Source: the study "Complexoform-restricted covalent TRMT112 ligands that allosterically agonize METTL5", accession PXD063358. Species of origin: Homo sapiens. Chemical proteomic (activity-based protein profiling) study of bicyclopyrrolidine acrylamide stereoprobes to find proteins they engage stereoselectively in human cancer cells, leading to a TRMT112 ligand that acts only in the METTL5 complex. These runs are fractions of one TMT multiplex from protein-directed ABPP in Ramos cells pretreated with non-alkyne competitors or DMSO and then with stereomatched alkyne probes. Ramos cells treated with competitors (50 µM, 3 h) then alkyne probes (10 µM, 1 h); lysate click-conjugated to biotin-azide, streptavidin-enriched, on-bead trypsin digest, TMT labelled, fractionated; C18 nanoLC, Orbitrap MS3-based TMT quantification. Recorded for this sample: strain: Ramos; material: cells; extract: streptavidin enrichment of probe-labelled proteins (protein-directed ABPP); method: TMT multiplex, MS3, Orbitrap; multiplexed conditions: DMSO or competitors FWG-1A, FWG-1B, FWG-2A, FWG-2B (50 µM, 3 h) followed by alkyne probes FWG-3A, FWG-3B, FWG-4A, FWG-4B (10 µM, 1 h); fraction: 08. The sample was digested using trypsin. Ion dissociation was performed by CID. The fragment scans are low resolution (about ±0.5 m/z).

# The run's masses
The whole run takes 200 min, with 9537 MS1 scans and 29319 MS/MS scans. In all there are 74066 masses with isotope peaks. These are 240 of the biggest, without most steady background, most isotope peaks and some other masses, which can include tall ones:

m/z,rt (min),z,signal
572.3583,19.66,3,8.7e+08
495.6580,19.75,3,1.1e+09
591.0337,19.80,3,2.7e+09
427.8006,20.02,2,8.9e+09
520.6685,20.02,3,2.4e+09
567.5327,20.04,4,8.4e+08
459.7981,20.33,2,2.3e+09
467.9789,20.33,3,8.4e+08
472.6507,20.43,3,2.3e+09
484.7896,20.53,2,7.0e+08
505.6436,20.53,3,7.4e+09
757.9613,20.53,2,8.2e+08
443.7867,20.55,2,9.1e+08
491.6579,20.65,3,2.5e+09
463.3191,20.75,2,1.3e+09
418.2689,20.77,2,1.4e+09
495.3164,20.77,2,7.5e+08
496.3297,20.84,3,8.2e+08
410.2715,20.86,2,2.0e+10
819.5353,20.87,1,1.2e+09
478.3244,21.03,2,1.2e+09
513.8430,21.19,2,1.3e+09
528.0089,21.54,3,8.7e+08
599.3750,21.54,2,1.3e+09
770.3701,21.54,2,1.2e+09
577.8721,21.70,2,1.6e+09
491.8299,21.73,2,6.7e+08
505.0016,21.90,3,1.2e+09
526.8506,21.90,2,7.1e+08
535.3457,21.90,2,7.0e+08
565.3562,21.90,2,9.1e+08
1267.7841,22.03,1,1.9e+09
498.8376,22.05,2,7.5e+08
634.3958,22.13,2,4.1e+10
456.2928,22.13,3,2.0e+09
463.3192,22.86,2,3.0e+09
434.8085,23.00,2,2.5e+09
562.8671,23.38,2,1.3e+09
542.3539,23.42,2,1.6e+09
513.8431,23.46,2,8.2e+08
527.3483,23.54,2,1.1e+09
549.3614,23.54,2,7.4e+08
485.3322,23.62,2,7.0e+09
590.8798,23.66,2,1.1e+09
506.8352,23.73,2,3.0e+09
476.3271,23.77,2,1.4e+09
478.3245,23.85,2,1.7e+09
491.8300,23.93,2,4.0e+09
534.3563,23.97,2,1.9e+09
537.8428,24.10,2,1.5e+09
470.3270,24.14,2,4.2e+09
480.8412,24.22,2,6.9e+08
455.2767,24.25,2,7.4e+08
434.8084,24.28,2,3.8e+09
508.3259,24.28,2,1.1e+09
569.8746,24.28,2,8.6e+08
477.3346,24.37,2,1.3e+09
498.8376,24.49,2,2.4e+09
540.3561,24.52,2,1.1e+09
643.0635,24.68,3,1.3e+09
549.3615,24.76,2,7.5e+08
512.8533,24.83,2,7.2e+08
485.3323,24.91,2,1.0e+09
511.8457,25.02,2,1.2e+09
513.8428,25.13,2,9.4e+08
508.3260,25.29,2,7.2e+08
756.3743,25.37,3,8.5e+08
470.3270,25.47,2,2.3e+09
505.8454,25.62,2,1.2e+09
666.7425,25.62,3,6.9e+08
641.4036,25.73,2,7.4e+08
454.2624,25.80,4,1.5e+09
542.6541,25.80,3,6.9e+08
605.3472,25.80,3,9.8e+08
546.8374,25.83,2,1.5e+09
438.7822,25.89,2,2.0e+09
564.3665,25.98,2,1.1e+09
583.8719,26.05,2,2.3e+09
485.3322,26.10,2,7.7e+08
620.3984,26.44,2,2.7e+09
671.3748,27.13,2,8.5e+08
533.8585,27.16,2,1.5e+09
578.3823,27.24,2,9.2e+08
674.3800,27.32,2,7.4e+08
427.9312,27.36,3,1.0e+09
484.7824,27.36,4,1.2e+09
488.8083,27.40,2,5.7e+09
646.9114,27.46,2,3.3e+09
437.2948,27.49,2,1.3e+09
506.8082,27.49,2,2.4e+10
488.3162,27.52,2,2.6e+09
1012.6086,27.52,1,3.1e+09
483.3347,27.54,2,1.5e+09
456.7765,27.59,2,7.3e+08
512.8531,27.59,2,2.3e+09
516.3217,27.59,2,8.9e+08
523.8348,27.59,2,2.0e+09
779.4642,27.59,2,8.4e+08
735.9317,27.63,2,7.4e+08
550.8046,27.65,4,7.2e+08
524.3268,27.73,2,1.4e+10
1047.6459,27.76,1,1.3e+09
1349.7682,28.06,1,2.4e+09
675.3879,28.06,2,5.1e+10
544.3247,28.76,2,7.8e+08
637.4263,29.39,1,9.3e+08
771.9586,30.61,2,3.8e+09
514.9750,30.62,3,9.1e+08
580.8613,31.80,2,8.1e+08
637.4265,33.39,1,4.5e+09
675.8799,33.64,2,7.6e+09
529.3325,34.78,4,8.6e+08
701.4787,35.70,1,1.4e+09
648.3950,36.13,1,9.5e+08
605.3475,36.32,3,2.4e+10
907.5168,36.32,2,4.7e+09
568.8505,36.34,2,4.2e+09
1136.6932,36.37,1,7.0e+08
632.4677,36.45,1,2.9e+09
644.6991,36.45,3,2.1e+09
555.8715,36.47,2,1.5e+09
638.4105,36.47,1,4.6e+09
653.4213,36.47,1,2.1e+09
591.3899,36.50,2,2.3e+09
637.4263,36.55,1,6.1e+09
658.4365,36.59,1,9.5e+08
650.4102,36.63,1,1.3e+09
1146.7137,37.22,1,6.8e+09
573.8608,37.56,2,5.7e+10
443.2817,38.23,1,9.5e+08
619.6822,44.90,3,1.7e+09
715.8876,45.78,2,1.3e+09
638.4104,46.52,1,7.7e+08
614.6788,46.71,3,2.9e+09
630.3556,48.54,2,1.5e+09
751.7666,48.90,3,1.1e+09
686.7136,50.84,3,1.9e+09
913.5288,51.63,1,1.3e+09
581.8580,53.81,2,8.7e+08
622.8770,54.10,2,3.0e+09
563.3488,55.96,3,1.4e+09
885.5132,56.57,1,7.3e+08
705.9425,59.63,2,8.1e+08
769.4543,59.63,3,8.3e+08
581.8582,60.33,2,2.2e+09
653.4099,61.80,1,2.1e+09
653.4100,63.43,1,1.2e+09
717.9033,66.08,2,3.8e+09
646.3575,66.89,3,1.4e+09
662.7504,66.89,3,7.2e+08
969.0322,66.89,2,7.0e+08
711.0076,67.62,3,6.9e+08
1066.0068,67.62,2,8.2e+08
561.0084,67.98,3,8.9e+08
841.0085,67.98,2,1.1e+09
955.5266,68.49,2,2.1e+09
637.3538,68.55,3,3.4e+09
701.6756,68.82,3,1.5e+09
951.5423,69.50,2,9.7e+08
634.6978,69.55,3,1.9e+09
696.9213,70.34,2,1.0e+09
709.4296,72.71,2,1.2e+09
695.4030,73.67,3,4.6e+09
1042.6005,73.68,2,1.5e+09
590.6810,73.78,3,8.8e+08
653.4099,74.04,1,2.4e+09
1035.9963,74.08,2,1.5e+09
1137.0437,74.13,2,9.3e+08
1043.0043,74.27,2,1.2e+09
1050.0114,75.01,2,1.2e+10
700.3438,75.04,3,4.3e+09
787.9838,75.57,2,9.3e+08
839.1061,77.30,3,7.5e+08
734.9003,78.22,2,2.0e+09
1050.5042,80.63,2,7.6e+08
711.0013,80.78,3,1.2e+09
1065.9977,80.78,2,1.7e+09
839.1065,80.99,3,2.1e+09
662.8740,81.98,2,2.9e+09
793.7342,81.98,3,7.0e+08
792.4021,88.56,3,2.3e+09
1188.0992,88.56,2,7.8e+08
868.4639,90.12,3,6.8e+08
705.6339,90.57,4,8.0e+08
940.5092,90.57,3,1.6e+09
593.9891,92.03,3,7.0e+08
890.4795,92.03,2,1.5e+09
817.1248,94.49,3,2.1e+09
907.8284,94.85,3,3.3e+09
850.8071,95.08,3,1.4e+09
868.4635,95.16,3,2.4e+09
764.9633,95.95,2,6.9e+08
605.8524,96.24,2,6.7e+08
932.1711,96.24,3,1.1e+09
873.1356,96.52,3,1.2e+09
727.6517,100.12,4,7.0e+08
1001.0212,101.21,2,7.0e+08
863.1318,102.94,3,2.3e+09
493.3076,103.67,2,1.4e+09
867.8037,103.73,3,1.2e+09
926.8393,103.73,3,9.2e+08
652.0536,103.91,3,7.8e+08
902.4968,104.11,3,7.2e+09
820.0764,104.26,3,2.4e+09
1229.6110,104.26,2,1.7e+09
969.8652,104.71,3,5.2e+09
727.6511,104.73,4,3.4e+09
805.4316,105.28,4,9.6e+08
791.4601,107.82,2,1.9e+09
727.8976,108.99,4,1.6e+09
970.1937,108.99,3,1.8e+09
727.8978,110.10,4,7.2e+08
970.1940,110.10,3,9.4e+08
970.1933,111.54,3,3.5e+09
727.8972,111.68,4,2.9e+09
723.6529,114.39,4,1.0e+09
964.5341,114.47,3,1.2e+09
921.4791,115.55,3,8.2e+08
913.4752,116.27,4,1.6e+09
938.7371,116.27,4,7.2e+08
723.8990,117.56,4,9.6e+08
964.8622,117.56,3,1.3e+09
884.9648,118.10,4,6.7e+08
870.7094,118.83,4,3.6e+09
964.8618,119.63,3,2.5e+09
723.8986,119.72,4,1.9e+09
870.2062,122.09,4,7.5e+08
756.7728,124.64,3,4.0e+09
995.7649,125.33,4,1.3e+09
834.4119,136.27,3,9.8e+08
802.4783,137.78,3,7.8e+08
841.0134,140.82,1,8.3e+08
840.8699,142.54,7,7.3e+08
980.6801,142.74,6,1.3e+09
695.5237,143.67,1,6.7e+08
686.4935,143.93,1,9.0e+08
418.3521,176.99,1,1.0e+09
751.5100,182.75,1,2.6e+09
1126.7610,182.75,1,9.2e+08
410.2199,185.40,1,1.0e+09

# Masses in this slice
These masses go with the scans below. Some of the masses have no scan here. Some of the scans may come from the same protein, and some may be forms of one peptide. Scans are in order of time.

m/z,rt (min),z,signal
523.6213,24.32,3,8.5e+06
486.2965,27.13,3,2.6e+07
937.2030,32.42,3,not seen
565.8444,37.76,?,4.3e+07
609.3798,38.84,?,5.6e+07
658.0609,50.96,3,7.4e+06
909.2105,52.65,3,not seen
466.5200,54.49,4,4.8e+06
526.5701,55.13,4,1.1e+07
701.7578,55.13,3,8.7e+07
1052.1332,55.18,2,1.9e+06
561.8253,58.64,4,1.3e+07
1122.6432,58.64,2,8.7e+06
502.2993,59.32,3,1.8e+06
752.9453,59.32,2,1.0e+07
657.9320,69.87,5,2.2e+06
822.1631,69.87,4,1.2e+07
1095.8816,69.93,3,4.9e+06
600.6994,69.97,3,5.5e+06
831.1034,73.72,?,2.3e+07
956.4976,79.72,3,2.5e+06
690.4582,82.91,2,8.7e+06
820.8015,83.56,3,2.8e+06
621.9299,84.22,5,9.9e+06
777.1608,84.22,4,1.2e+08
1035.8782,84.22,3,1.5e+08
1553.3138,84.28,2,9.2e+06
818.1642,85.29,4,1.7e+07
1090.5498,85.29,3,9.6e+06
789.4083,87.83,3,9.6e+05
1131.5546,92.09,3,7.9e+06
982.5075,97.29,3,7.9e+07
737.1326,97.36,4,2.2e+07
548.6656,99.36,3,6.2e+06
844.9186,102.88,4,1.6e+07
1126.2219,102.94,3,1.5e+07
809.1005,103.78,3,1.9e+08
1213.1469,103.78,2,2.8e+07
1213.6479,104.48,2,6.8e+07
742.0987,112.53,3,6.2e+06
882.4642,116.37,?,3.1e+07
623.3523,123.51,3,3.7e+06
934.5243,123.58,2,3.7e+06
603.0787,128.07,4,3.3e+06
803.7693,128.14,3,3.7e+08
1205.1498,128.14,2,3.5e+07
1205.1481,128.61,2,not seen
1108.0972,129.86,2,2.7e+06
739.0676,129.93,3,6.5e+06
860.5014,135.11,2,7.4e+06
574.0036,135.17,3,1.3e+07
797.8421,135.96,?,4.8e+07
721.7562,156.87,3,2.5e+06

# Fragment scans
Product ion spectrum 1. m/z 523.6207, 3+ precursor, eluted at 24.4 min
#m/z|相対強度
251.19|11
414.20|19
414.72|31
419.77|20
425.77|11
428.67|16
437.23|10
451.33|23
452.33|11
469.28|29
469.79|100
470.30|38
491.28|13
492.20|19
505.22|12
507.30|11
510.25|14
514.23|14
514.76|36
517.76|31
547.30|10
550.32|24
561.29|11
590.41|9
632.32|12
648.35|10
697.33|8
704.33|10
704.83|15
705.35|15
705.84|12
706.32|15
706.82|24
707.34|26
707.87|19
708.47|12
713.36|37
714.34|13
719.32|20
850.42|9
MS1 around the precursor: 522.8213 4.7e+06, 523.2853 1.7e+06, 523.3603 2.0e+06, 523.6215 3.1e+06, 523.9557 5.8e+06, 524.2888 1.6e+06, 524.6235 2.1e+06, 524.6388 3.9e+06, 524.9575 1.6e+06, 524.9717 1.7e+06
Call: (tmtpro)-QQASHYLYVR
Conf.: secure
Protein: Ribosomal RNA-processing protein 7 homolog A (RRP7A, Q9Y3A4)
Assigned peaks:
425.77: y6^2
428.67: b5^2
437.23: y3
469.28: y7^2
505.22: y8^2
510.25: b6^2
517.76: prec-18^3
550.32: y4
561.29: b2
632.32: b3
648.35: b8^2
713.36: y5
714.34: y5+i
719.32: b4
850.42: y6

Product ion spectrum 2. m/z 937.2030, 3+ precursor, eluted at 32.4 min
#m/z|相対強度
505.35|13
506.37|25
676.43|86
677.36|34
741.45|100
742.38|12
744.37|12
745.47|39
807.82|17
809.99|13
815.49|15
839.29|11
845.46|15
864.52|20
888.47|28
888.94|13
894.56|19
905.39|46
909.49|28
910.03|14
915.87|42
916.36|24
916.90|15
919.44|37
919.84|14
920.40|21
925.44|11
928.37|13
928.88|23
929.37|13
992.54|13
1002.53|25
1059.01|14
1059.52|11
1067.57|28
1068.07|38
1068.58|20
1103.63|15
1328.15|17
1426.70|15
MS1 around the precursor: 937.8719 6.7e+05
Call: no peptide assigned

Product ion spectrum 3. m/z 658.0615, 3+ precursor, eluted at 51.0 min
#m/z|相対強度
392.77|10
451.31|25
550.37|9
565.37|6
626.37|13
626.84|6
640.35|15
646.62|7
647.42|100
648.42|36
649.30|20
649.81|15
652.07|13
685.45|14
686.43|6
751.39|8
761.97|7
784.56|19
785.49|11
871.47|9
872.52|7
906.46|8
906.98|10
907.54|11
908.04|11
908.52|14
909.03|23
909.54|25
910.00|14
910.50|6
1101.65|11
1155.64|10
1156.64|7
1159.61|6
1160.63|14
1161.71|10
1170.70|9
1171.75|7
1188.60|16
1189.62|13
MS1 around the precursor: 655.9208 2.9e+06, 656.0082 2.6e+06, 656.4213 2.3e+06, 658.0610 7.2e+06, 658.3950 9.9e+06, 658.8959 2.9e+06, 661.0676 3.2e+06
Call: (tmtpro)-GPLLVSTESHPVK(tmtpro)
Conf.: secure
Protein: Ribosomal RNA-processing protein 7 homolog A (RRP7A, Q9Y3A4)
Assigned peaks:
392.77: y4^2 or b5^2
451.31: y1
550.37: y2
647.42: y3
648.42: y3+i
652.07: prec-18^3
685.45: b4
686.43: b4+i
784.56: b5 or y4
871.47: y5 or b6
1101.65: y7 or b8
1188.60: y8 or b9

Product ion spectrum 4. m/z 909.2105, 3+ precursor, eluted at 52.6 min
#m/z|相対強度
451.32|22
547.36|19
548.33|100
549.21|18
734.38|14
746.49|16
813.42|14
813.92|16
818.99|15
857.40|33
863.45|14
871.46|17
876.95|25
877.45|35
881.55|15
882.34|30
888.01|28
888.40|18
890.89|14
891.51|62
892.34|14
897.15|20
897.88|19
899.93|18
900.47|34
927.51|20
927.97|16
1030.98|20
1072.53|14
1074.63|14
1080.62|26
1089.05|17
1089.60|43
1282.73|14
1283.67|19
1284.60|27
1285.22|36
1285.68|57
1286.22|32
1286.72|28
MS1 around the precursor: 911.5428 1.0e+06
Call: (tmtpro)-IELHGK(tmtpro)PIEVEHSVPK(tmtpro) via the M+1 peak
Conf.: secure
Protein: Insulin-like growth factor 2 mRNA-binding protein 3 (IGF2BP3, O00425)
Assigned peaks:
451.32: y1
547.36: b2
548.33: y2
549.21: y2+i
734.38: y4
813.92: b9^2
863.45: b10^2
871.46: y5
1089.05: b14^2

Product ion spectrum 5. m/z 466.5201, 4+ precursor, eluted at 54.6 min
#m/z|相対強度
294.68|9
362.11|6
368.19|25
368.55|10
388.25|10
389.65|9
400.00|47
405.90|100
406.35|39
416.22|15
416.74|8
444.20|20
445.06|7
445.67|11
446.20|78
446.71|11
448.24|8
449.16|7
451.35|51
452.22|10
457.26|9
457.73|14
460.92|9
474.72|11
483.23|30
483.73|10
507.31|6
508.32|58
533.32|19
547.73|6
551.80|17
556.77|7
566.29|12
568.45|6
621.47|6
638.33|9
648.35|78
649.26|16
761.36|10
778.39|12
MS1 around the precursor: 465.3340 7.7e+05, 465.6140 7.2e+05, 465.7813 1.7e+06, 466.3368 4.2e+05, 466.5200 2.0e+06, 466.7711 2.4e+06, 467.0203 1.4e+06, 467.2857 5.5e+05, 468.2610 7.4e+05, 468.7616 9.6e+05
Call: (tmtpro)-LDDLHTLYHK(tmtpro)
Conf.: secure
Protein: Golgi-associated PDZ and coiled-coil motif-containing protein (GOPC, Q9HD26)
Assigned peaks:
294.68: y2^2
368.55: y6^3
405.90: y7^3
451.35: y1
452.22: y1+i
483.23: y5^2
533.32: b2
547.73: b7-18^2
551.80: y6^2
556.77: b7^2
638.33: b8^2
648.35: b3
649.26: b3+i
761.36: b4

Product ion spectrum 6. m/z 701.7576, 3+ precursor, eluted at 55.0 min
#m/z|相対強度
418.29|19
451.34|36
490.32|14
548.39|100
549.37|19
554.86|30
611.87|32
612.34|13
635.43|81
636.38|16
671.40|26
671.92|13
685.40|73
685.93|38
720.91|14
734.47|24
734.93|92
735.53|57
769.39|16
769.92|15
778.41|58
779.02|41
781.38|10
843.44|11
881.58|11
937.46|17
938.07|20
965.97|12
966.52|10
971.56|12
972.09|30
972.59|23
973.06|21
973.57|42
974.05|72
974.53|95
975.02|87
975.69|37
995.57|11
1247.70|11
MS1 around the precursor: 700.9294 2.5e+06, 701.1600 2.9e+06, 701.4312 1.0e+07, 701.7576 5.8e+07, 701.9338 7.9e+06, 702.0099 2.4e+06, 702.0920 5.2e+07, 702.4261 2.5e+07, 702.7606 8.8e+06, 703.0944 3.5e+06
Call: (tmtpro)-IK(tmtpro)EENFVSPK(tmtpro)
Conf.: secure
Protein: Insulin-like growth factor 2 mRNA-binding protein 3 (IGF2BP3, O00425)
Assigned peaks:
418.29: b1
451.34: y1
490.32: b3^2
548.39: y2
549.37: y2+i
554.86: b4^2
611.87: b5^2
635.43: y3
636.38: y3+i
685.40: b6^2
734.47: y4
734.93: b7^2
769.39: b8-18^2
778.41: b8^2
843.44: y9^2
881.58: y5
995.57: y6

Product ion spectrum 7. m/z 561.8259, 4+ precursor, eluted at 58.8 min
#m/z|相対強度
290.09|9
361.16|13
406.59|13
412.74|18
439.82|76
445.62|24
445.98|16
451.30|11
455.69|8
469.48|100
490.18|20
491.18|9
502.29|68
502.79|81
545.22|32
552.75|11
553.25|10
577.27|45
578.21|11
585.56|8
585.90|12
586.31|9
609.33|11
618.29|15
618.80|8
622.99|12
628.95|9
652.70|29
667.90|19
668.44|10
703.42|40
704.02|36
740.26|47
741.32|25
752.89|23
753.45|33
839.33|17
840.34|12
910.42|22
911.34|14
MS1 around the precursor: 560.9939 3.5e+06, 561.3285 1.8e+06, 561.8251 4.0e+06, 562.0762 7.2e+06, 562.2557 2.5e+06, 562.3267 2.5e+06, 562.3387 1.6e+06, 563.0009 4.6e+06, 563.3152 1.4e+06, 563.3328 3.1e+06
Call: (tmtpro)-K(tmtpro)LGVQTVAVYSEADR
Conf.: secure
Protein: Methylcrotonoyl-CoA carboxylase subunit alpha, mitochondrial (MCCC1, Q96RQ3)
Assigned peaks:
290.09: y2
361.16: y3
455.69: y8^2
490.18: y4
491.18: y4+i
577.27: y5
578.21: y5+i
618.29: b6^2
667.90: b7^2
703.42: b8^2
740.26: y6
741.32: y6+i
753.45: b9^2
839.33: y7
840.34: y7+i
910.42: y8
911.34: y8+i

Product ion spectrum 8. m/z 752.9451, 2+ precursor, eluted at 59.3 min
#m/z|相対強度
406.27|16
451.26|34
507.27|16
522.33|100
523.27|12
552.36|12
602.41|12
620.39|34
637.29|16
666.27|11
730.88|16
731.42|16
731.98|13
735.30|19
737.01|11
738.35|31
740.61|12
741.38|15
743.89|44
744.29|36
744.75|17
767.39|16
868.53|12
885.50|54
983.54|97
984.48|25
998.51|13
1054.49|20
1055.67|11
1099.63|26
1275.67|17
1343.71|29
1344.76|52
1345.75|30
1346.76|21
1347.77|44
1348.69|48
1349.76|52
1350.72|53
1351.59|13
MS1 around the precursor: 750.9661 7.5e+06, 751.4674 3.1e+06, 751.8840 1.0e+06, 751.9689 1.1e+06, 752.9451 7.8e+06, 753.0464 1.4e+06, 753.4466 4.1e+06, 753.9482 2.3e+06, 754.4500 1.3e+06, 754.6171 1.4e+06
Call: (tmtpro)-TTIFTDAK(tmtpro)
Conf.: secure
Protein: Elongin-B (ELOB, Q15370)
Assigned peaks:
406.27: b1
451.26: y1
507.27: b2
522.33: y2
523.27: y2+i
602.41: b3-18
620.39: b3
637.29: y3
738.35: y4
743.89: prec-18^2
767.39: b4
868.53: b5
885.50: y5
983.54: b6
984.48: b6+i
998.51: y6
1054.49: b7
1055.67: b7+i
1099.63: y7

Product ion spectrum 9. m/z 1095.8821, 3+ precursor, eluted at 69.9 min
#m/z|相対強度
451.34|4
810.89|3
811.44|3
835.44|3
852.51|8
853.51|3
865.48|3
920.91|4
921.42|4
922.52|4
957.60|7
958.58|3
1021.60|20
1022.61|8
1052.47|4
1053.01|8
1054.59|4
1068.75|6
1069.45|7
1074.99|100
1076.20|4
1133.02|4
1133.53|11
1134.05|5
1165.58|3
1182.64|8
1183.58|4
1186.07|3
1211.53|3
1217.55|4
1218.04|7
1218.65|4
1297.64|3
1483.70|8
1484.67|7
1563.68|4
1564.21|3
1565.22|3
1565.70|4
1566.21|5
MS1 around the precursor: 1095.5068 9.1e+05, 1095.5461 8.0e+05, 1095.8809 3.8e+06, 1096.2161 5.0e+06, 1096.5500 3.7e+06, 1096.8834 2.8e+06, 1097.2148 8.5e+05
Call: (tmtpro)-SIM(ox)AAAGVPVVEGYHGEDQSDQC(cam)LK(tmtpro)
Conf.: secure
Protein: Methylcrotonoyl-CoA carboxylase subunit alpha, mitochondrial (MCCC1, Q96RQ3)
Assigned peaks:
451.34: y1
810.89: y11^2
835.44: y4-17
852.51: y4
853.51: y4+i
865.48: b6
920.91: y13^2
1021.60: b8
1022.61: b8+i
1052.47: b18^2
1054.59: y6
1133.53: y17^2
1165.58: y7-17
1182.64: y7
1183.58: y7+i
1217.55: b21^2
1297.64: y8
1483.70: y10
1484.67: y10+i

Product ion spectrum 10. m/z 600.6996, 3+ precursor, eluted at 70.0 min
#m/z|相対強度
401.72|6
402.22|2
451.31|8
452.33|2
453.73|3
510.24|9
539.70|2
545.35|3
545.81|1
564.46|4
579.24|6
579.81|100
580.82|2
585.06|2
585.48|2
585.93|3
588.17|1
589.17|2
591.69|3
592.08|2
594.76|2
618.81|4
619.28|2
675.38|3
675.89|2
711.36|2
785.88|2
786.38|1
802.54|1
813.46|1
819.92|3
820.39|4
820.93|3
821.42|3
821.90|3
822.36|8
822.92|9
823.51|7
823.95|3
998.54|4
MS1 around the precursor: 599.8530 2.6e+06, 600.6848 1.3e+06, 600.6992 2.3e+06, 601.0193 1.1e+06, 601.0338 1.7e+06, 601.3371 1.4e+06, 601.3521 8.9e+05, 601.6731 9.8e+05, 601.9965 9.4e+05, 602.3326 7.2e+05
Call: (tmtpro)-RILDSAEFIK(tmtpro)
Conf.: probable
Protein: General transcription factor II-I (GTF2I, P78347)
Assigned peaks:
451.31: y1
452.33: y1+i
545.35: b7^2
564.46: y2
618.81: b8^2
675.38: b9^2
711.36: y3
998.54: y6

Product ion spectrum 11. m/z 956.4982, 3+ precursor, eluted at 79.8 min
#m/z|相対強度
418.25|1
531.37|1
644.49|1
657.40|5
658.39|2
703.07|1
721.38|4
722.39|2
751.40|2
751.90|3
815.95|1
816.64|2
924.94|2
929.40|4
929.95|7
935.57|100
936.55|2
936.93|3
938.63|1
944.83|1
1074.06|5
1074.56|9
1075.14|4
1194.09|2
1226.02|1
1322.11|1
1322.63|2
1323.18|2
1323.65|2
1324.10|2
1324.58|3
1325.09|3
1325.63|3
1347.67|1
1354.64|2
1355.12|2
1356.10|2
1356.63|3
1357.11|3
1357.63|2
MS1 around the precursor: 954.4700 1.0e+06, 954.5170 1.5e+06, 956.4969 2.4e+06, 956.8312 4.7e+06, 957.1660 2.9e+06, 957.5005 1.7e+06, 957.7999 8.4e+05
Call: (tmtpro)-LLISLSQGNRDESTNVDM(ox)SLAQR
Conf.: probable
Protein: Annexin A11 (ANXA11, P50995)
Assigned peaks:
721.38: y6
722.39: y6+i
751.90: b11^2
935.57: y8
936.55: y8+i
1074.56: b17^2

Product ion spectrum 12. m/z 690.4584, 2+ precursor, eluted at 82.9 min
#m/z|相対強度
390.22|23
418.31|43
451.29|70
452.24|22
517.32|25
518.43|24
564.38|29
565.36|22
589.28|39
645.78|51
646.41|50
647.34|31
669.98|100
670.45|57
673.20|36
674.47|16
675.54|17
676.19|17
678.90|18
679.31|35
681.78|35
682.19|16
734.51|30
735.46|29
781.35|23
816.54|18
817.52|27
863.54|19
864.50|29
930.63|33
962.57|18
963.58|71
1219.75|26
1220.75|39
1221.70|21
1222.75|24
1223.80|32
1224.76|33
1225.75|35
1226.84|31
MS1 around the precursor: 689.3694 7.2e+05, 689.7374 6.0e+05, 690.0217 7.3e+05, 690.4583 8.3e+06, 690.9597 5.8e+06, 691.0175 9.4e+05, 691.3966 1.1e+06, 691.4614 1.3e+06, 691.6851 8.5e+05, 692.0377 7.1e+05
Call: (tmtpro)-IVEGILK(tmtpro)
Conf.: favoured
Protein: Elongin-B (ELOB, Q15370), if the peptide is right
Assigned peaks:
390.22: a1
418.31: b1
451.29: y1
452.24: y1+i
517.32: b2
564.38: y2
646.41: b3
681.78: prec-18^2
734.51: y4
816.54: b5
863.54: y5
962.57: y6

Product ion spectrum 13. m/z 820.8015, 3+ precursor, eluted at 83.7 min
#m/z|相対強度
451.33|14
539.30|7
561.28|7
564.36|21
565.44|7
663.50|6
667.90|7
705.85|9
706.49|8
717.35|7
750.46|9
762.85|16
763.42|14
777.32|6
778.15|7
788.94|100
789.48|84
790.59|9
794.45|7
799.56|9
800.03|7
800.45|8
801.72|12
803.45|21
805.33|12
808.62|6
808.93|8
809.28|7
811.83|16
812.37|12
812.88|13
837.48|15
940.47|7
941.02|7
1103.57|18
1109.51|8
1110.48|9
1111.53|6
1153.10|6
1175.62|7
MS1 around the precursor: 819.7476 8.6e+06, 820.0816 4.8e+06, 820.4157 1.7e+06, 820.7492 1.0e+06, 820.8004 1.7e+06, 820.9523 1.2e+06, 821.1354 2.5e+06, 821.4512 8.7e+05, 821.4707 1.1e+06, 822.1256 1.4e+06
Call: (tmtpro)-ALVELSGNSPHDVSSVLK(tmtpro)
Conf.: secure
Protein: GEM-interacting protein (GMIP, Q9P107)
Assigned peaks:
451.33: y1
564.36: y2
565.44: y2+i
663.50: y3
705.85: b11^2
717.35: b4
750.46: y4
762.85: b12^2
803.45: b13-18^2
812.37: b13^2
837.48: y5
1175.62: b9

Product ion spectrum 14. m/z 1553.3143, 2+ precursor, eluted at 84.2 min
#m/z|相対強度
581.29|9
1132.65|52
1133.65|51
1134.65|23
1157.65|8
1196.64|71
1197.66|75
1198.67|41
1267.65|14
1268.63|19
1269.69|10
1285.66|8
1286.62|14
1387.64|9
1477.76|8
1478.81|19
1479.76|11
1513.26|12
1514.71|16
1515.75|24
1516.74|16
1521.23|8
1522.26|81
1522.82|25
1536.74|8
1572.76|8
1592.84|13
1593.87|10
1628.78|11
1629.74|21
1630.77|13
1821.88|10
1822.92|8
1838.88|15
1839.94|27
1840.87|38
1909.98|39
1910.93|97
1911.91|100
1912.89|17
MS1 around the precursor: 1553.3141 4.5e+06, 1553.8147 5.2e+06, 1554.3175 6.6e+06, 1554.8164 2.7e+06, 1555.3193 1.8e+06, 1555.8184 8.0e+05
Call: (tmtpro)-YLSSVSSQETQGGPLAPM(ox)TGTIEK(tmtpro)
Conf.: probable
Protein: Methylcrotonoyl-CoA carboxylase subunit alpha, mitochondrial (MCCC1, Q96RQ3)
Assigned peaks:
581.29: b2
1196.64: y8
1267.65: y9 or b9-18
1268.63: b9-17
1269.69: b9-17+i
1285.66: b9
1477.76: y11
1514.71: b11
1628.78: b13
1821.88: b15-17
1822.92: b15-17+i
1838.88: b15
1909.98: b16

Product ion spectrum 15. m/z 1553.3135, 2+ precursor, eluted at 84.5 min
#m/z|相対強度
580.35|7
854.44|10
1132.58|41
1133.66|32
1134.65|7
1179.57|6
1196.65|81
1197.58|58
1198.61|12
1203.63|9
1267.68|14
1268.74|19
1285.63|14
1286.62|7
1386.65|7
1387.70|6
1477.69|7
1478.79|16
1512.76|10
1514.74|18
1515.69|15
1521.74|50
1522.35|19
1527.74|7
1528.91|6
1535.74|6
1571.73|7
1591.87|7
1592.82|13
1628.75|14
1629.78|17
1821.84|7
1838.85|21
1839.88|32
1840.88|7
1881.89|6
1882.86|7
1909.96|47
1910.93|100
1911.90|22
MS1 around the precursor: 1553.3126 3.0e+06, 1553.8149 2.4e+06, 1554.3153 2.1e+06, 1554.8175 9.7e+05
Same precursor as scan 14 and at about the same time. The peaks in common include scan 14's b9, b11, b13, b15, b16, y8 and y11.
Call: (tmtpro)-YLSSVSSQETQGGPLAPM(ox)TGTIEK(tmtpro)
Conf.: probable
Protein: Methylcrotonoyl-CoA carboxylase subunit alpha, mitochondrial (MCCC1, Q96RQ3)
Assigned peaks:
580.35: y2
854.44: b5
1179.57: y8-17
1196.65: y8
1197.58: y8+i
1267.68: y9
1268.74: b9-17
1285.63: b9
1286.62: b9+i
1386.65: b10
1387.70: b10+i
1477.69: y11
1514.74: b11
1515.69: b11+i
1571.73: b12
1591.87: y13
1628.75: b13
1629.78: b13+i
1821.84: b15-17
1838.85: b15
1881.89: a16
1909.96: b16

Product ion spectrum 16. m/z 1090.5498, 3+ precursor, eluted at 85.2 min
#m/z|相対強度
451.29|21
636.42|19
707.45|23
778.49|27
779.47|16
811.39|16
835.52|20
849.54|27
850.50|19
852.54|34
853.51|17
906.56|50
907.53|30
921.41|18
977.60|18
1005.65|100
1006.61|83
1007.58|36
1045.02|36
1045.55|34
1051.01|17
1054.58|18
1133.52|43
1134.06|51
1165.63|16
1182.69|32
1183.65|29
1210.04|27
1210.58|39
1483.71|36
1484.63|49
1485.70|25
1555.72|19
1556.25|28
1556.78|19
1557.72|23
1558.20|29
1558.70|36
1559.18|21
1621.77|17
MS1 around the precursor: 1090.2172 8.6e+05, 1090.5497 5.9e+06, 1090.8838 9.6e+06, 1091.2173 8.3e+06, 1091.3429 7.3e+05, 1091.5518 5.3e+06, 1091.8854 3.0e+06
Against scan 9, the neutral mass is about 16.00 Da lighter. Shared peaks include scan 9's y1, y4, y6, y7, y10, y13^2 and y17^2. Moved by the same mass, divided by the ion's charge: that scan's b6 to 849.54, b8 to 1005.65, b21^2 to 1210.04.
Call: (tmtpro)-SIMAAAGVPVVEGYHGEDQSDQC(cam)LK(tmtpro)
Conf.: secure
Protein: Methylcrotonoyl-CoA carboxylase subunit alpha, mitochondrial (MCCC1, Q96RQ3)
Assigned peaks:
451.29: y1
636.42: b3
707.45: b4
778.49: b5
779.47: b5+i
835.52: y4-17
849.54: b6
852.54: y4
853.51: y4+i
906.56: b7
907.53: b7+i
921.41: y13^2
977.60: a8
1005.65: b8
1054.58: y6
1133.52: y17^2
1165.63: y7-17
1182.69: y7
1183.65: y7+i
1210.04: b21^2
1483.71: y10

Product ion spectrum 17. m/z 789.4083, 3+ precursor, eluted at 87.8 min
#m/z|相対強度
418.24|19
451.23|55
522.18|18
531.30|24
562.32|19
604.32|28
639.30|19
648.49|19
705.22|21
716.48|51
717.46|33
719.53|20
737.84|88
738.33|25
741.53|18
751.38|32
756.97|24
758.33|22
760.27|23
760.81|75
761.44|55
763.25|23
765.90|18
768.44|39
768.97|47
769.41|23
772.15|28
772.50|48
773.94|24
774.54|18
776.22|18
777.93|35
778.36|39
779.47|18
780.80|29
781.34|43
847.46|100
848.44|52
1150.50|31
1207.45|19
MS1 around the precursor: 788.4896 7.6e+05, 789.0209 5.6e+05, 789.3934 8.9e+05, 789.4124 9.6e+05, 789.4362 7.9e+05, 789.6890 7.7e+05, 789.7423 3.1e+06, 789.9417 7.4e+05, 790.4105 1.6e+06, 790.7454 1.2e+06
Call: (tmtpro)-LIANMPESGPSYEFHLTR
Conf.: uncertain
Protein: ERO1-like protein alpha (ERO1A, Q96HE7), if the peptide is right
Assigned peaks:
418.24: b1
531.30: b2
716.48: b4
760.81: y13^2
773.94: b12-18^2
847.46: b5 or b13^2

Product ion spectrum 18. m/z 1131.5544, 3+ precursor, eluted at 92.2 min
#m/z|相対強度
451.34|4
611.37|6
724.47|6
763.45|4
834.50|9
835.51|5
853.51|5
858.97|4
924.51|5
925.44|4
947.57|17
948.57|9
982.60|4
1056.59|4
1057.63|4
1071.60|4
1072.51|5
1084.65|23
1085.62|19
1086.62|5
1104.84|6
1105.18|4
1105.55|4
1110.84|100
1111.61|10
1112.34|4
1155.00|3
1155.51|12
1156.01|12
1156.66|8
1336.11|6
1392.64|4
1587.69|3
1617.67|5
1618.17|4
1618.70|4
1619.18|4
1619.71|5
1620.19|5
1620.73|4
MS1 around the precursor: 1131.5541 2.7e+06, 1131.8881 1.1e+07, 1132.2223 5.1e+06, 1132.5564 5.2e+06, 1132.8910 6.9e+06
Call: (tmtpro)-TSAAQAIHPGC(cam)GFLSENM(ox)EFAELC(cam)K(tmtpro)
Conf.: probable
Protein: Methylcrotonoyl-CoA carboxylase subunit alpha, mitochondrial (MCCC1, Q96RQ3)
Assigned peaks:
451.34: y1
611.37: y2
724.47: y3
763.45: b5
834.50: b6
853.51: y4
924.51: y5
925.44: y5+i
947.57: b7
948.57: b7+i
1056.59: a8
1071.60: y6
1084.65: b8
1085.62: b8+i
1155.51: y17^2

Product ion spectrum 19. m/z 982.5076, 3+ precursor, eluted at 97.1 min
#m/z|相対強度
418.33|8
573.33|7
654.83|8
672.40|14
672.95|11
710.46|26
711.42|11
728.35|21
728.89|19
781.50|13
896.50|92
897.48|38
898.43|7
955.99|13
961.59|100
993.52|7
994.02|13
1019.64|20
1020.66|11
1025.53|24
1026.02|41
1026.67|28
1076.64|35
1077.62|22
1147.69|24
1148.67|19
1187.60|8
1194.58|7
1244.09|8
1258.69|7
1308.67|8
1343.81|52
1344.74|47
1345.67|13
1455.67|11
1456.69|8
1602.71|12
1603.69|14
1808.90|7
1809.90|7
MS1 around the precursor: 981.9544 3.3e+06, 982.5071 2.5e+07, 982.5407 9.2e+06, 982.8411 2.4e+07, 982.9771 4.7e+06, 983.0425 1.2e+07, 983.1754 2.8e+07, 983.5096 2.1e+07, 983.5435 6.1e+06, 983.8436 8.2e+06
Call: (tmtpro)-IYAEDPSNNFM(ox)PVAGPLVHLSTPR
Conf.: secure
Protein: Methylcrotonoyl-CoA carboxylase subunit alpha, mitochondrial (MCCC1, Q96RQ3)
Assigned peaks:
418.33: b1
573.33: y5
654.83: b9^2
672.40: y13^2
710.46: y6
711.42: y6+i
728.35: b10^2
781.50: b4
896.50: b5
897.48: b5+i
993.52: b6
1019.64: y9
1020.66: y9+i
1026.02: y19^2
1076.64: y10
1077.62: y10+i
1147.69: y11
1148.67: y11+i
1194.58: b8
1244.09: b20^2
1308.67: b9
1343.81: y13
1344.74: y13+i
1455.67: b10
1456.69: b10+i
1602.71: b11
1603.69: b11+i

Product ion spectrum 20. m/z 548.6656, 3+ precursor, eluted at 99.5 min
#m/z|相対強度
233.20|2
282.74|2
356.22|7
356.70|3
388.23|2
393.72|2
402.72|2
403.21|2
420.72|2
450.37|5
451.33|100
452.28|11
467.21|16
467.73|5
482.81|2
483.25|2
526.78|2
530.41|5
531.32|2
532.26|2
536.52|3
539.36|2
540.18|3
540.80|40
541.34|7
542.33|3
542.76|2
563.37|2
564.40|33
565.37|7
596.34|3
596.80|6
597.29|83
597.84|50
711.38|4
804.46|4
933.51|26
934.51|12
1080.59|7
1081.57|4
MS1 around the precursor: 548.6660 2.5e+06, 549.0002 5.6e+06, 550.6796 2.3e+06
Relative to scan 10, this peptide measures about 156.10 Da lighter. Shared peaks include that scan's y1, y2 and y3. Shifted by that mass, divided by the ion's charge: that scan's b7^2 to 467.21 (b6^2 here), b8^2 to 540.80 (b7^2 here), b9^2 to 597.29 (b8^2 here).
Call: (tmtpro)-ILDSAEFIK(tmtpro)
Conf.: secure
Protein: General transcription factor II-I (GTF2I, P78347)
Assigned peaks:
356.22: y3^2
402.72: b5^2
420.72: y4^2
451.33: y1
452.28: y1+i
467.21: b6^2
540.80: b7^2
564.40: y2
565.37: y2+i
597.29: b8^2
711.38: y3
804.46: b5
933.51: b6
934.51: b6+i
1080.59: b7
1081.57: b7+i

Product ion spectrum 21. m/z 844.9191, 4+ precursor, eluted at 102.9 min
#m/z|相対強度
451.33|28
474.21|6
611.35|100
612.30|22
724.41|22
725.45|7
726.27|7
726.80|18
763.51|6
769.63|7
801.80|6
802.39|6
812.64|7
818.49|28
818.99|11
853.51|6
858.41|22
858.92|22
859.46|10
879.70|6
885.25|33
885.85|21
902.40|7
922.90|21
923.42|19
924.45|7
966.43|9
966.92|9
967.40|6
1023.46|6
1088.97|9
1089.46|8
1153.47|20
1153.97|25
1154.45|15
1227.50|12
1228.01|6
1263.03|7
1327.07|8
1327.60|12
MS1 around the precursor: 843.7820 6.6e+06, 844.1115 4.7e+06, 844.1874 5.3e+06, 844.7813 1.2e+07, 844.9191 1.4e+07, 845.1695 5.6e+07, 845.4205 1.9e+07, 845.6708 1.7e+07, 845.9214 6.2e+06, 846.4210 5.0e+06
Against scan 18, the neutral mass is about 15.99 Da lighter. The peaks in common include scan 18's b5, y1, y2, y3 and y4.
Call: (tmtpro)-TSAAQAIHPGC(cam)GFLSENMEFAELC(cam)K(tmtpro)
Conf.: secure
Protein: Methylcrotonoyl-CoA carboxylase subunit alpha, mitochondrial (MCCC1, Q96RQ3)
Assigned peaks:
451.33: y1
611.35: y2
612.30: y2+i
724.41: y3
725.45: y3+i
763.51: b5
801.80: b13^2
853.51: y4
858.92: b14^2
885.25: b22^3
966.92: b16^2
1023.46: b17^2
1088.97: b18^2
1153.97: b19^2
1227.50: b20^2
1327.60: b22^2

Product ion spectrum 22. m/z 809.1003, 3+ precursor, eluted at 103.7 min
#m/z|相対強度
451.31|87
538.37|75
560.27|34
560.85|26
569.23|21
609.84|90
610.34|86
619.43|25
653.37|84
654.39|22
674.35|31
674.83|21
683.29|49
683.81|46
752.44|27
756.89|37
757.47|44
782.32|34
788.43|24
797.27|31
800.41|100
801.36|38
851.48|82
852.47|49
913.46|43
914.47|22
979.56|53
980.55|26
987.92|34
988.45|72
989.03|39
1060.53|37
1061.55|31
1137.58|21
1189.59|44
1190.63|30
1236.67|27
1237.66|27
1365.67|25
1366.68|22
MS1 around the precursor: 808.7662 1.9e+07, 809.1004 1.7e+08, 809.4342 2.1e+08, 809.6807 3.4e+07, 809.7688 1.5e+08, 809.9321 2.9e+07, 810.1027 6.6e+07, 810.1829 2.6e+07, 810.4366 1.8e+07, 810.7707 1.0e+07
Call: (tmtpro)-AVNYVGAGTVEFIM(ox)DSK(tmtpro)
Conf.: secure
Protein: Methylcrotonoyl-CoA carboxylase subunit alpha, mitochondrial (MCCC1, Q96RQ3)
Assigned peaks:
451.31: y1
538.37: y2
560.27: b9-18^2
569.23: b9^2
609.84: b10-18^2
653.37: y3
654.39: y3+i
674.35: b11-18^2
683.29: b11^2
752.44: b4
756.89: b12^2
800.41: y4
801.36: y4+i
851.48: b5
852.47: b5+i
913.46: y5
914.47: y5+i
979.56: b7
980.55: b7+i
988.45: b16^2
1060.53: y6
1061.55: y6+i
1137.58: b9
1189.59: y7
1190.63: y7+i
1236.67: b10
1365.67: b11
1366.68: b11+i

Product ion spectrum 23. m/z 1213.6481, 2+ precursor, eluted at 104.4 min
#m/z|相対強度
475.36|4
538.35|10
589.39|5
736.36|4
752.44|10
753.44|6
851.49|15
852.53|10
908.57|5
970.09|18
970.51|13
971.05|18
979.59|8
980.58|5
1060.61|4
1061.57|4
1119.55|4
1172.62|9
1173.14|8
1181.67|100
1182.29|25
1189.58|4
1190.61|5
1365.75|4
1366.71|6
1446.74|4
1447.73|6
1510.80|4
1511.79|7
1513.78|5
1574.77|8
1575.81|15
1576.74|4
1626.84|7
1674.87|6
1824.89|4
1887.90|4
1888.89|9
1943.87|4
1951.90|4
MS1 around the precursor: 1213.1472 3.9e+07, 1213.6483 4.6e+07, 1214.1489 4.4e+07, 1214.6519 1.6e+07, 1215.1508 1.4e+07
Call: (tmtpro)-AVNYVGAGTVEFIM(ox)DSK(tmtpro) via the M+1 peak
Conf.: secure
Protein: Methylcrotonoyl-CoA carboxylase subunit alpha, mitochondrial (MCCC1, Q96RQ3)
Assigned peaks:
475.36: b2
538.35: y2
589.39: b3
752.44: b4
851.49: b5
852.53: b5+i
908.57: b6
979.59: b7
980.58: b7+i
1060.61: y6
1119.55: b9-18
1172.62: y7-17
1189.58: y7
1365.75: b11
1446.74: y10
1574.77: y12
1887.90: b15

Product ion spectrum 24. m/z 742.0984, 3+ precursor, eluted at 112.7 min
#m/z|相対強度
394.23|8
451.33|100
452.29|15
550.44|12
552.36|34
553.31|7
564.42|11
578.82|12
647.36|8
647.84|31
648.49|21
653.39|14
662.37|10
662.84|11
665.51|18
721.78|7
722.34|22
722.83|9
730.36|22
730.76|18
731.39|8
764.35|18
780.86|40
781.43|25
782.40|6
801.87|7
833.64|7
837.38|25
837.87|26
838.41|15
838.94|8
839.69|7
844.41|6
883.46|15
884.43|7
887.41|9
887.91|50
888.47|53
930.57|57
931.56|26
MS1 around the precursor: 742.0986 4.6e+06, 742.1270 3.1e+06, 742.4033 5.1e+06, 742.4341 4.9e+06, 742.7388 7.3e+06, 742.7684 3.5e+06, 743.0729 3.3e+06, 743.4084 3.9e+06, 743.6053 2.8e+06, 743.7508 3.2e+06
Call: (tmtpro)-AITIAGVPQSVTECVK(tmtpro)
Conf.: probable
Protein: Poly(rC)-binding protein 1 (PCBP1, Q15365)
Assigned peaks:
451.33: y1
452.29: y1+i
550.44: y2
578.82: b9^2
647.84: y9^2
653.39: y3
662.37: b11-18^2
721.78: b12^2
837.87: b14^2
883.46: y5
884.43: y5+i
887.91: b15^2
930.57: b7
931.56: b7+i

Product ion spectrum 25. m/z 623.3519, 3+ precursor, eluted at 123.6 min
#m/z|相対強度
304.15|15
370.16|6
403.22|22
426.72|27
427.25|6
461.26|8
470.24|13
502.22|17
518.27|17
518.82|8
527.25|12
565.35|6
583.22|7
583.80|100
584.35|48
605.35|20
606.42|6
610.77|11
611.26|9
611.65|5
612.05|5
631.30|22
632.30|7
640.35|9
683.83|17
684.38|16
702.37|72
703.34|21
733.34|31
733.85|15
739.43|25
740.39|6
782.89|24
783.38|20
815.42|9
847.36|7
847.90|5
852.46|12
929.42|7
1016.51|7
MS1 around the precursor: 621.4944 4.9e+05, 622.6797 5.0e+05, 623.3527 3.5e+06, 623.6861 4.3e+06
Call: (tmtpro)-STFVLSNLAEVVER
Conf.: secure
Protein: F-box only protein 22 (FBXO22, Q8NEZ5)
Assigned peaks:
304.15: y2
370.16: b4^2
403.22: y3
426.72: b5^2
470.24: b6^2
502.22: y4
518.27: b7-18^2
527.25: b7^2
565.35: y10^2
583.80: b8^2
631.30: y5
632.30: y5+i
640.35: b3
683.83: b10^2
702.37: y6
703.34: y6+i
733.34: b11^2
739.43: b4
740.39: b4+i
782.89: b12^2
815.42: y7
847.36: b13^2
852.46: b5
929.42: y8
1016.51: y9

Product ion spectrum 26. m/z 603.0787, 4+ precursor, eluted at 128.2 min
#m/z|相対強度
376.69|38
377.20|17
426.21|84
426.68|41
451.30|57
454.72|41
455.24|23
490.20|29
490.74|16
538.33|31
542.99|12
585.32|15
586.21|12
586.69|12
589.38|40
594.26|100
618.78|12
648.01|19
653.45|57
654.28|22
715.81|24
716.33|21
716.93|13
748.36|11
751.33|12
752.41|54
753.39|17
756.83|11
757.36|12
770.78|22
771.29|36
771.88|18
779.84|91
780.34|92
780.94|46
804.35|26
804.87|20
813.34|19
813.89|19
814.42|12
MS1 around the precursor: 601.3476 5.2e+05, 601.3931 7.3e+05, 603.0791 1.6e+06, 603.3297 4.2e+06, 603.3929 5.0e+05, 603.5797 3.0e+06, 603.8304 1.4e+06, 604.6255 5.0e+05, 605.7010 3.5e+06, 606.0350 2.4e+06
Compared with scan 22, this peptide measures about 15.99 Da lighter. Shared peaks include scan 22's b4, b12^2, y1, y2 and y3.
Call: (tmtpro)-AVNYVGAGTVEFIMDSK(tmtpro)
Conf.: secure
Protein: Methylcrotonoyl-CoA carboxylase subunit alpha, mitochondrial (MCCC1, Q96RQ3)
Assigned peaks:
451.30: y1
538.33: y2
589.38: b3
618.78: b10^2
653.45: y3
654.28: y3+i
715.81: y10^2
751.33: y11^2
752.41: b4
753.39: b4+i
757.36: b12^2
780.34: y12^2

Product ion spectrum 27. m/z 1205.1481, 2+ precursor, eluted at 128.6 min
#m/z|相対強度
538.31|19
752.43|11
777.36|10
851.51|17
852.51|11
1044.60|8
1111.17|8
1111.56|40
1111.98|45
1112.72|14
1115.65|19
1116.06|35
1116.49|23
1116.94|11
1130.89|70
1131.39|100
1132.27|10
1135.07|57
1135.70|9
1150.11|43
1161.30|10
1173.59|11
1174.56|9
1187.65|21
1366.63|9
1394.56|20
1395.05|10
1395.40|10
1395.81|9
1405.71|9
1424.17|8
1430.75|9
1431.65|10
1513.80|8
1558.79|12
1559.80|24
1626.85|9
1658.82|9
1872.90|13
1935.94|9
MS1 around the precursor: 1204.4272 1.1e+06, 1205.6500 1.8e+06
Relative to scan 22, this peptide measures about 16.00 Da lighter. The peaks in common include that scan's b4, b5 and y2. Moved by the same mass: that scan's y6 to 1044.60, y7 to 1173.59.
Call: (tmtpro)-AVNYVGAGTVEFIMDSK(tmtpro)
Conf.: probable
Protein: Methylcrotonoyl-CoA carboxylase subunit alpha, mitochondrial (MCCC1, Q96RQ3)
Assigned peaks:
538.31: y2
752.43: b4
851.51: b5
852.51: b5+i
1044.60: y6
1173.59: y7
1174.56: y7+i
1430.75: y10
1558.79: y12

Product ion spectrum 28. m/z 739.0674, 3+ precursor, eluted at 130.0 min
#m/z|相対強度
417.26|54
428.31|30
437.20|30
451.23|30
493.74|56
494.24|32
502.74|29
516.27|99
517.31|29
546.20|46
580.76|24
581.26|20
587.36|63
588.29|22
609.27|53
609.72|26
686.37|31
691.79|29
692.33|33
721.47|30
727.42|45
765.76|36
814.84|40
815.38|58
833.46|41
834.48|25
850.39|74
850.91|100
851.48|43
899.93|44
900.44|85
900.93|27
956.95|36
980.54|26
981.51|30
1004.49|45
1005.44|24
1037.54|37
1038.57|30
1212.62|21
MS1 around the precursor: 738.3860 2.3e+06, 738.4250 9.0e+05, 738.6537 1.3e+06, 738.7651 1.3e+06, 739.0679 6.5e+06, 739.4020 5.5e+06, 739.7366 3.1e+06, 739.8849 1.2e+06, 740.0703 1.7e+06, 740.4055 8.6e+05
Call: (tmtpro)-ASPETTLSSGFFVAVIER
Conf.: probable
Protein: Isoform 2 of 28S rRNA (cytosine-C(5))-methyltransferase (NSUN5, Q96P11-2) (or a close relative)
Assigned peaks:
417.26: y3
502.74: b7^2
516.27: y4
517.31: y4+i
580.76: b9-18^2
587.36: y5
588.29: y5+i
609.27: b10-18^2
686.37: y6
692.33: b11^2
765.76: b12^2
815.38: b13^2
833.46: y7
834.48: y7+i
850.91: b14^2
900.44: b15^2
956.95: b16^2
980.54: y8
1004.49: b7
1005.44: b7+i
1037.54: y9
1038.57: y9+i

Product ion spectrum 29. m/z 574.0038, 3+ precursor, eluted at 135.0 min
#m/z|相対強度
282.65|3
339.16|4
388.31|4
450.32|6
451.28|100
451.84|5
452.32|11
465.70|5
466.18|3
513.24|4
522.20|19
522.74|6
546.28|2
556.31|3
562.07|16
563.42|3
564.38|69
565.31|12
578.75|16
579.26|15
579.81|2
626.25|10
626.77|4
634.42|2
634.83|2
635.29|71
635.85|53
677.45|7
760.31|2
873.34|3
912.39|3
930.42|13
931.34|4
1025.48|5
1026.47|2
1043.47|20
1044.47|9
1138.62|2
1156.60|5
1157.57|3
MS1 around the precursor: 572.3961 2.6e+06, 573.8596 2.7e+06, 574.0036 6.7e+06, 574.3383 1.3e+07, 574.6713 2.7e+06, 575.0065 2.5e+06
Call: ESLC(cam)QAALGLILK(tmtpro)
Conf.: secure
Protein: Methylcrotonoyl-CoA carboxylase subunit alpha, mitochondrial (MCCC1, Q96RQ3)
Assigned peaks:
282.65: y2^2
339.16: y3^2
451.28: y1
465.70: b9^2
513.24: b10-18^2
522.20: b10^2
564.38: y2
565.31: y2+i
578.75: b11^2
626.25: b12-18^2
635.29: b12^2
677.45: y3
760.31: b7
873.34: b8
912.39: b9-18
930.42: b9
931.34: b9+i
1025.48: b10-18
1043.47: b10
1044.47: b10+i
1156.60: b11
1157.57: b11+i

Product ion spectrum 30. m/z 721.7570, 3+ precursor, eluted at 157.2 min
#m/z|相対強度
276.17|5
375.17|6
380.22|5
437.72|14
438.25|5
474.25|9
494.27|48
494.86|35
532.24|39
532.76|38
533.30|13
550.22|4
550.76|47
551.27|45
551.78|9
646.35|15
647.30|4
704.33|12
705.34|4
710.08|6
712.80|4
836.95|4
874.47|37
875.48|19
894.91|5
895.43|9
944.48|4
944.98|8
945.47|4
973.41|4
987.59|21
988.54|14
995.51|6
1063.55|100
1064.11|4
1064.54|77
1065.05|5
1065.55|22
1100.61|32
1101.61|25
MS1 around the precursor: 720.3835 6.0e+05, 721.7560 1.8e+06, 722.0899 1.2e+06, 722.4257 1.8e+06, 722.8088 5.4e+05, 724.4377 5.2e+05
Call: (tmtpro)-EVILDLIPYESIVVTR
Conf.: secure
Protein: Sulfhydryl oxidase 2 (QSOX2, Q6ZRP7)
Assigned peaks:
276.17: y2
375.17: y3
380.22: b4^2
437.72: b5^2
474.25: y4
494.27: b6^2
532.24: y9^2
550.76: b7^2
646.35: b3
647.30: b3+i
874.47: b5
875.48: b5+i
895.43: b13^2
944.98: b14^2
987.59: b6
988.54: b6+i
995.51: b15^2
1063.55: y9
1100.61: b7
1101.61: b7+i

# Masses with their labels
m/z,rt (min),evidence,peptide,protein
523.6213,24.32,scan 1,(tmtpro)-QQASHYLYVR,RRP7A
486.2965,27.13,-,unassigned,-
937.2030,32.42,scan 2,unassigned,-
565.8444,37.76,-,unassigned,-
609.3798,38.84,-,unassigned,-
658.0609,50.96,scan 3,(tmtpro)-GPLLVSTESHPVK(tmtpro),RRP7A
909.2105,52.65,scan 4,(tmtpro)-IELHGK(tmtpro)PIEVEHSVPK(tmtpro) via the M+1 peak,IGF2BP3
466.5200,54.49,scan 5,(tmtpro)-LDDLHTLYHK(tmtpro),GOPC
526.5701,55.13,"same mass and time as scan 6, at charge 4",(tmtpro)-IK(tmtpro)EENFVSPK(tmtpro),IGF2BP3
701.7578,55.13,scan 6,(tmtpro)-IK(tmtpro)EENFVSPK(tmtpro),IGF2BP3
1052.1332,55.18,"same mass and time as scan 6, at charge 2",(tmtpro)-IK(tmtpro)EENFVSPK(tmtpro),IGF2BP3
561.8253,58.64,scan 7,(tmtpro)-K(tmtpro)LGVQTVAVYSEADR,MCCC1
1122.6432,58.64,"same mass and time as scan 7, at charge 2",(tmtpro)-K(tmtpro)LGVQTVAVYSEADR,MCCC1
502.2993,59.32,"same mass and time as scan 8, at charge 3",(tmtpro)-TTIFTDAK(tmtpro),ELOB
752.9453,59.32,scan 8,(tmtpro)-TTIFTDAK(tmtpro),ELOB
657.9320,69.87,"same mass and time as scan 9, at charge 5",(tmtpro)-SIM(ox)AAAGVPVVEGYHGEDQSDQC(cam)LK(tmtpro),MCCC1
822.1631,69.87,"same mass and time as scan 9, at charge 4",(tmtpro)-SIM(ox)AAAGVPVVEGYHGEDQSDQC(cam)LK(tmtpro),MCCC1
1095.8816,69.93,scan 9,(tmtpro)-SIM(ox)AAAGVPVVEGYHGEDQSDQC(cam)LK(tmtpro),MCCC1
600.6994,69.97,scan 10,(tmtpro)-RILDSAEFIK(tmtpro),GTF2I
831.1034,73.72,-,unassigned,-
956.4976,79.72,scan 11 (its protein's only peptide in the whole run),(tmtpro)-LLISLSQGNRDESTNVDM(ox)SLAQR,ANXA11 (rests on one peptide)
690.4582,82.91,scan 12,(tmtpro)-IVEGILK(tmtpro) (uncertain),"ELOB, if the peptide is right"
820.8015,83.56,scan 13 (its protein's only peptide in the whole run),(tmtpro)-ALVELSGNSPHDVSSVLK(tmtpro),GMIP (rests on one peptide)
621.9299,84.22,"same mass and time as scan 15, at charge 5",(tmtpro)-YLSSVSSQETQGGPLAPM(ox)TGTIEK(tmtpro),MCCC1
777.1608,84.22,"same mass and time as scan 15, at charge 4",(tmtpro)-YLSSVSSQETQGGPLAPM(ox)TGTIEK(tmtpro),MCCC1
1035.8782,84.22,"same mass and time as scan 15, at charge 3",(tmtpro)-YLSSVSSQETQGGPLAPM(ox)TGTIEK(tmtpro),MCCC1
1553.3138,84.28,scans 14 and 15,(tmtpro)-YLSSVSSQETQGGPLAPM(ox)TGTIEK(tmtpro),MCCC1
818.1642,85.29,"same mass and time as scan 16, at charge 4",(tmtpro)-SIMAAAGVPVVEGYHGEDQSDQC(cam)LK(tmtpro),MCCC1
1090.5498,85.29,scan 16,(tmtpro)-SIMAAAGVPVVEGYHGEDQSDQC(cam)LK(tmtpro),MCCC1
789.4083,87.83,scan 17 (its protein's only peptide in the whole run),(tmtpro)-LIANMPESGPSYEFHLTR (uncertain),"ERO1A, if the peptide is right (rests on one peptide)"
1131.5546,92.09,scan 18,(tmtpro)-TSAAQAIHPGC(cam)GFLSENM(ox)EFAELC(cam)K(tmtpro),MCCC1
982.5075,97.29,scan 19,(tmtpro)-IYAEDPSNNFM(ox)PVAGPLVHLSTPR,MCCC1
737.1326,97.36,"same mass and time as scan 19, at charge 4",(tmtpro)-IYAEDPSNNFM(ox)PVAGPLVHLSTPR,MCCC1
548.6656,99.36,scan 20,(tmtpro)-ILDSAEFIK(tmtpro),GTF2I
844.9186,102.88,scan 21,(tmtpro)-TSAAQAIHPGC(cam)GFLSENMEFAELC(cam)K(tmtpro),MCCC1
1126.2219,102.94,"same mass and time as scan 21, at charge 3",(tmtpro)-TSAAQAIHPGC(cam)GFLSENMEFAELC(cam)K(tmtpro),MCCC1
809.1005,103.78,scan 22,(tmtpro)-AVNYVGAGTVEFIM(ox)DSK(tmtpro),MCCC1
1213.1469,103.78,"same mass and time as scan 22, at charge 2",(tmtpro)-AVNYVGAGTVEFIM(ox)DSK(tmtpro),MCCC1
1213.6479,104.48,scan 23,(tmtpro)-AVNYVGAGTVEFIM(ox)DSK(tmtpro) via the M+1 peak,MCCC1
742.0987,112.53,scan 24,(tmtpro)-AITIAGVPQSVTECVK(tmtpro),PCBP1
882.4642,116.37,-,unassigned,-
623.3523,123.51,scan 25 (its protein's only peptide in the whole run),(tmtpro)-STFVLSNLAEVVER,FBXO22 (rests on one peptide)
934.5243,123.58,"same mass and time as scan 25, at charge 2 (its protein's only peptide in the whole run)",(tmtpro)-STFVLSNLAEVVER,FBXO22 (rests on one peptide)
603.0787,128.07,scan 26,(tmtpro)-AVNYVGAGTVEFIMDSK(tmtpro),MCCC1
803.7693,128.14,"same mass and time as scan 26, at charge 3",(tmtpro)-AVNYVGAGTVEFIMDSK(tmtpro),MCCC1
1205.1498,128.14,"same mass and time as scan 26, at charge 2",(tmtpro)-AVNYVGAGTVEFIMDSK(tmtpro),MCCC1
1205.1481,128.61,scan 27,(tmtpro)-AVNYVGAGTVEFIMDSK(tmtpro),MCCC1
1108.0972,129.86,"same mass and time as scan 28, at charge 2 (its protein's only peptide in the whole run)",(tmtpro)-ASPETTLSSGFFVAVIER,NSUN5 (or a close relative) (rests on one peptide)
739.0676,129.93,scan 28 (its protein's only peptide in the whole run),(tmtpro)-ASPETTLSSGFFVAVIER,NSUN5 (or a close relative) (rests on one peptide)
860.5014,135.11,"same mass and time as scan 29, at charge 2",ESLC(cam)QAALGLILK(tmtpro),MCCC1
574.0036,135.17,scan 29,ESLC(cam)QAALGLILK(tmtpro),MCCC1
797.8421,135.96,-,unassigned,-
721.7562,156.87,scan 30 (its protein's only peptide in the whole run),(tmtpro)-EVILDLIPYESIVVTR,QSOX2 (rests on one peptide)

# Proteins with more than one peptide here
- Scans 1 and 3: 2 peptides of Ribosomal RNA-processing protein 7 homolog A (RRP7A, Q9Y3A4). These scans cover residues 34-43 and 137-149 of its 280 residues.
- Scans 4 and 6: 2 peptides of Insulin-like growth factor 2 mRNA-binding protein 3 (IGF2BP3, O00425). These scans cover residues 61-76 and 474-483 of its 579 residues.
- Scans 7, 9, 14, 15, 16, 18, 19, 21, 22, 23, 26, 27 and 29: 7 peptides of Methylcrotonoyl-CoA carboxylase subunit alpha, mitochondrial (MCCC1, Q96RQ3). These scans cover residues 70-84, 119-143, 168-192, 312-328, 386-409, 506-518 and 636-659 of its 725 residues.
- Scans 10 and 20: 2 peptides of General transcription factor II-I (GTF2I, P78347). These scans cover residues 928-937 of its 998 residues.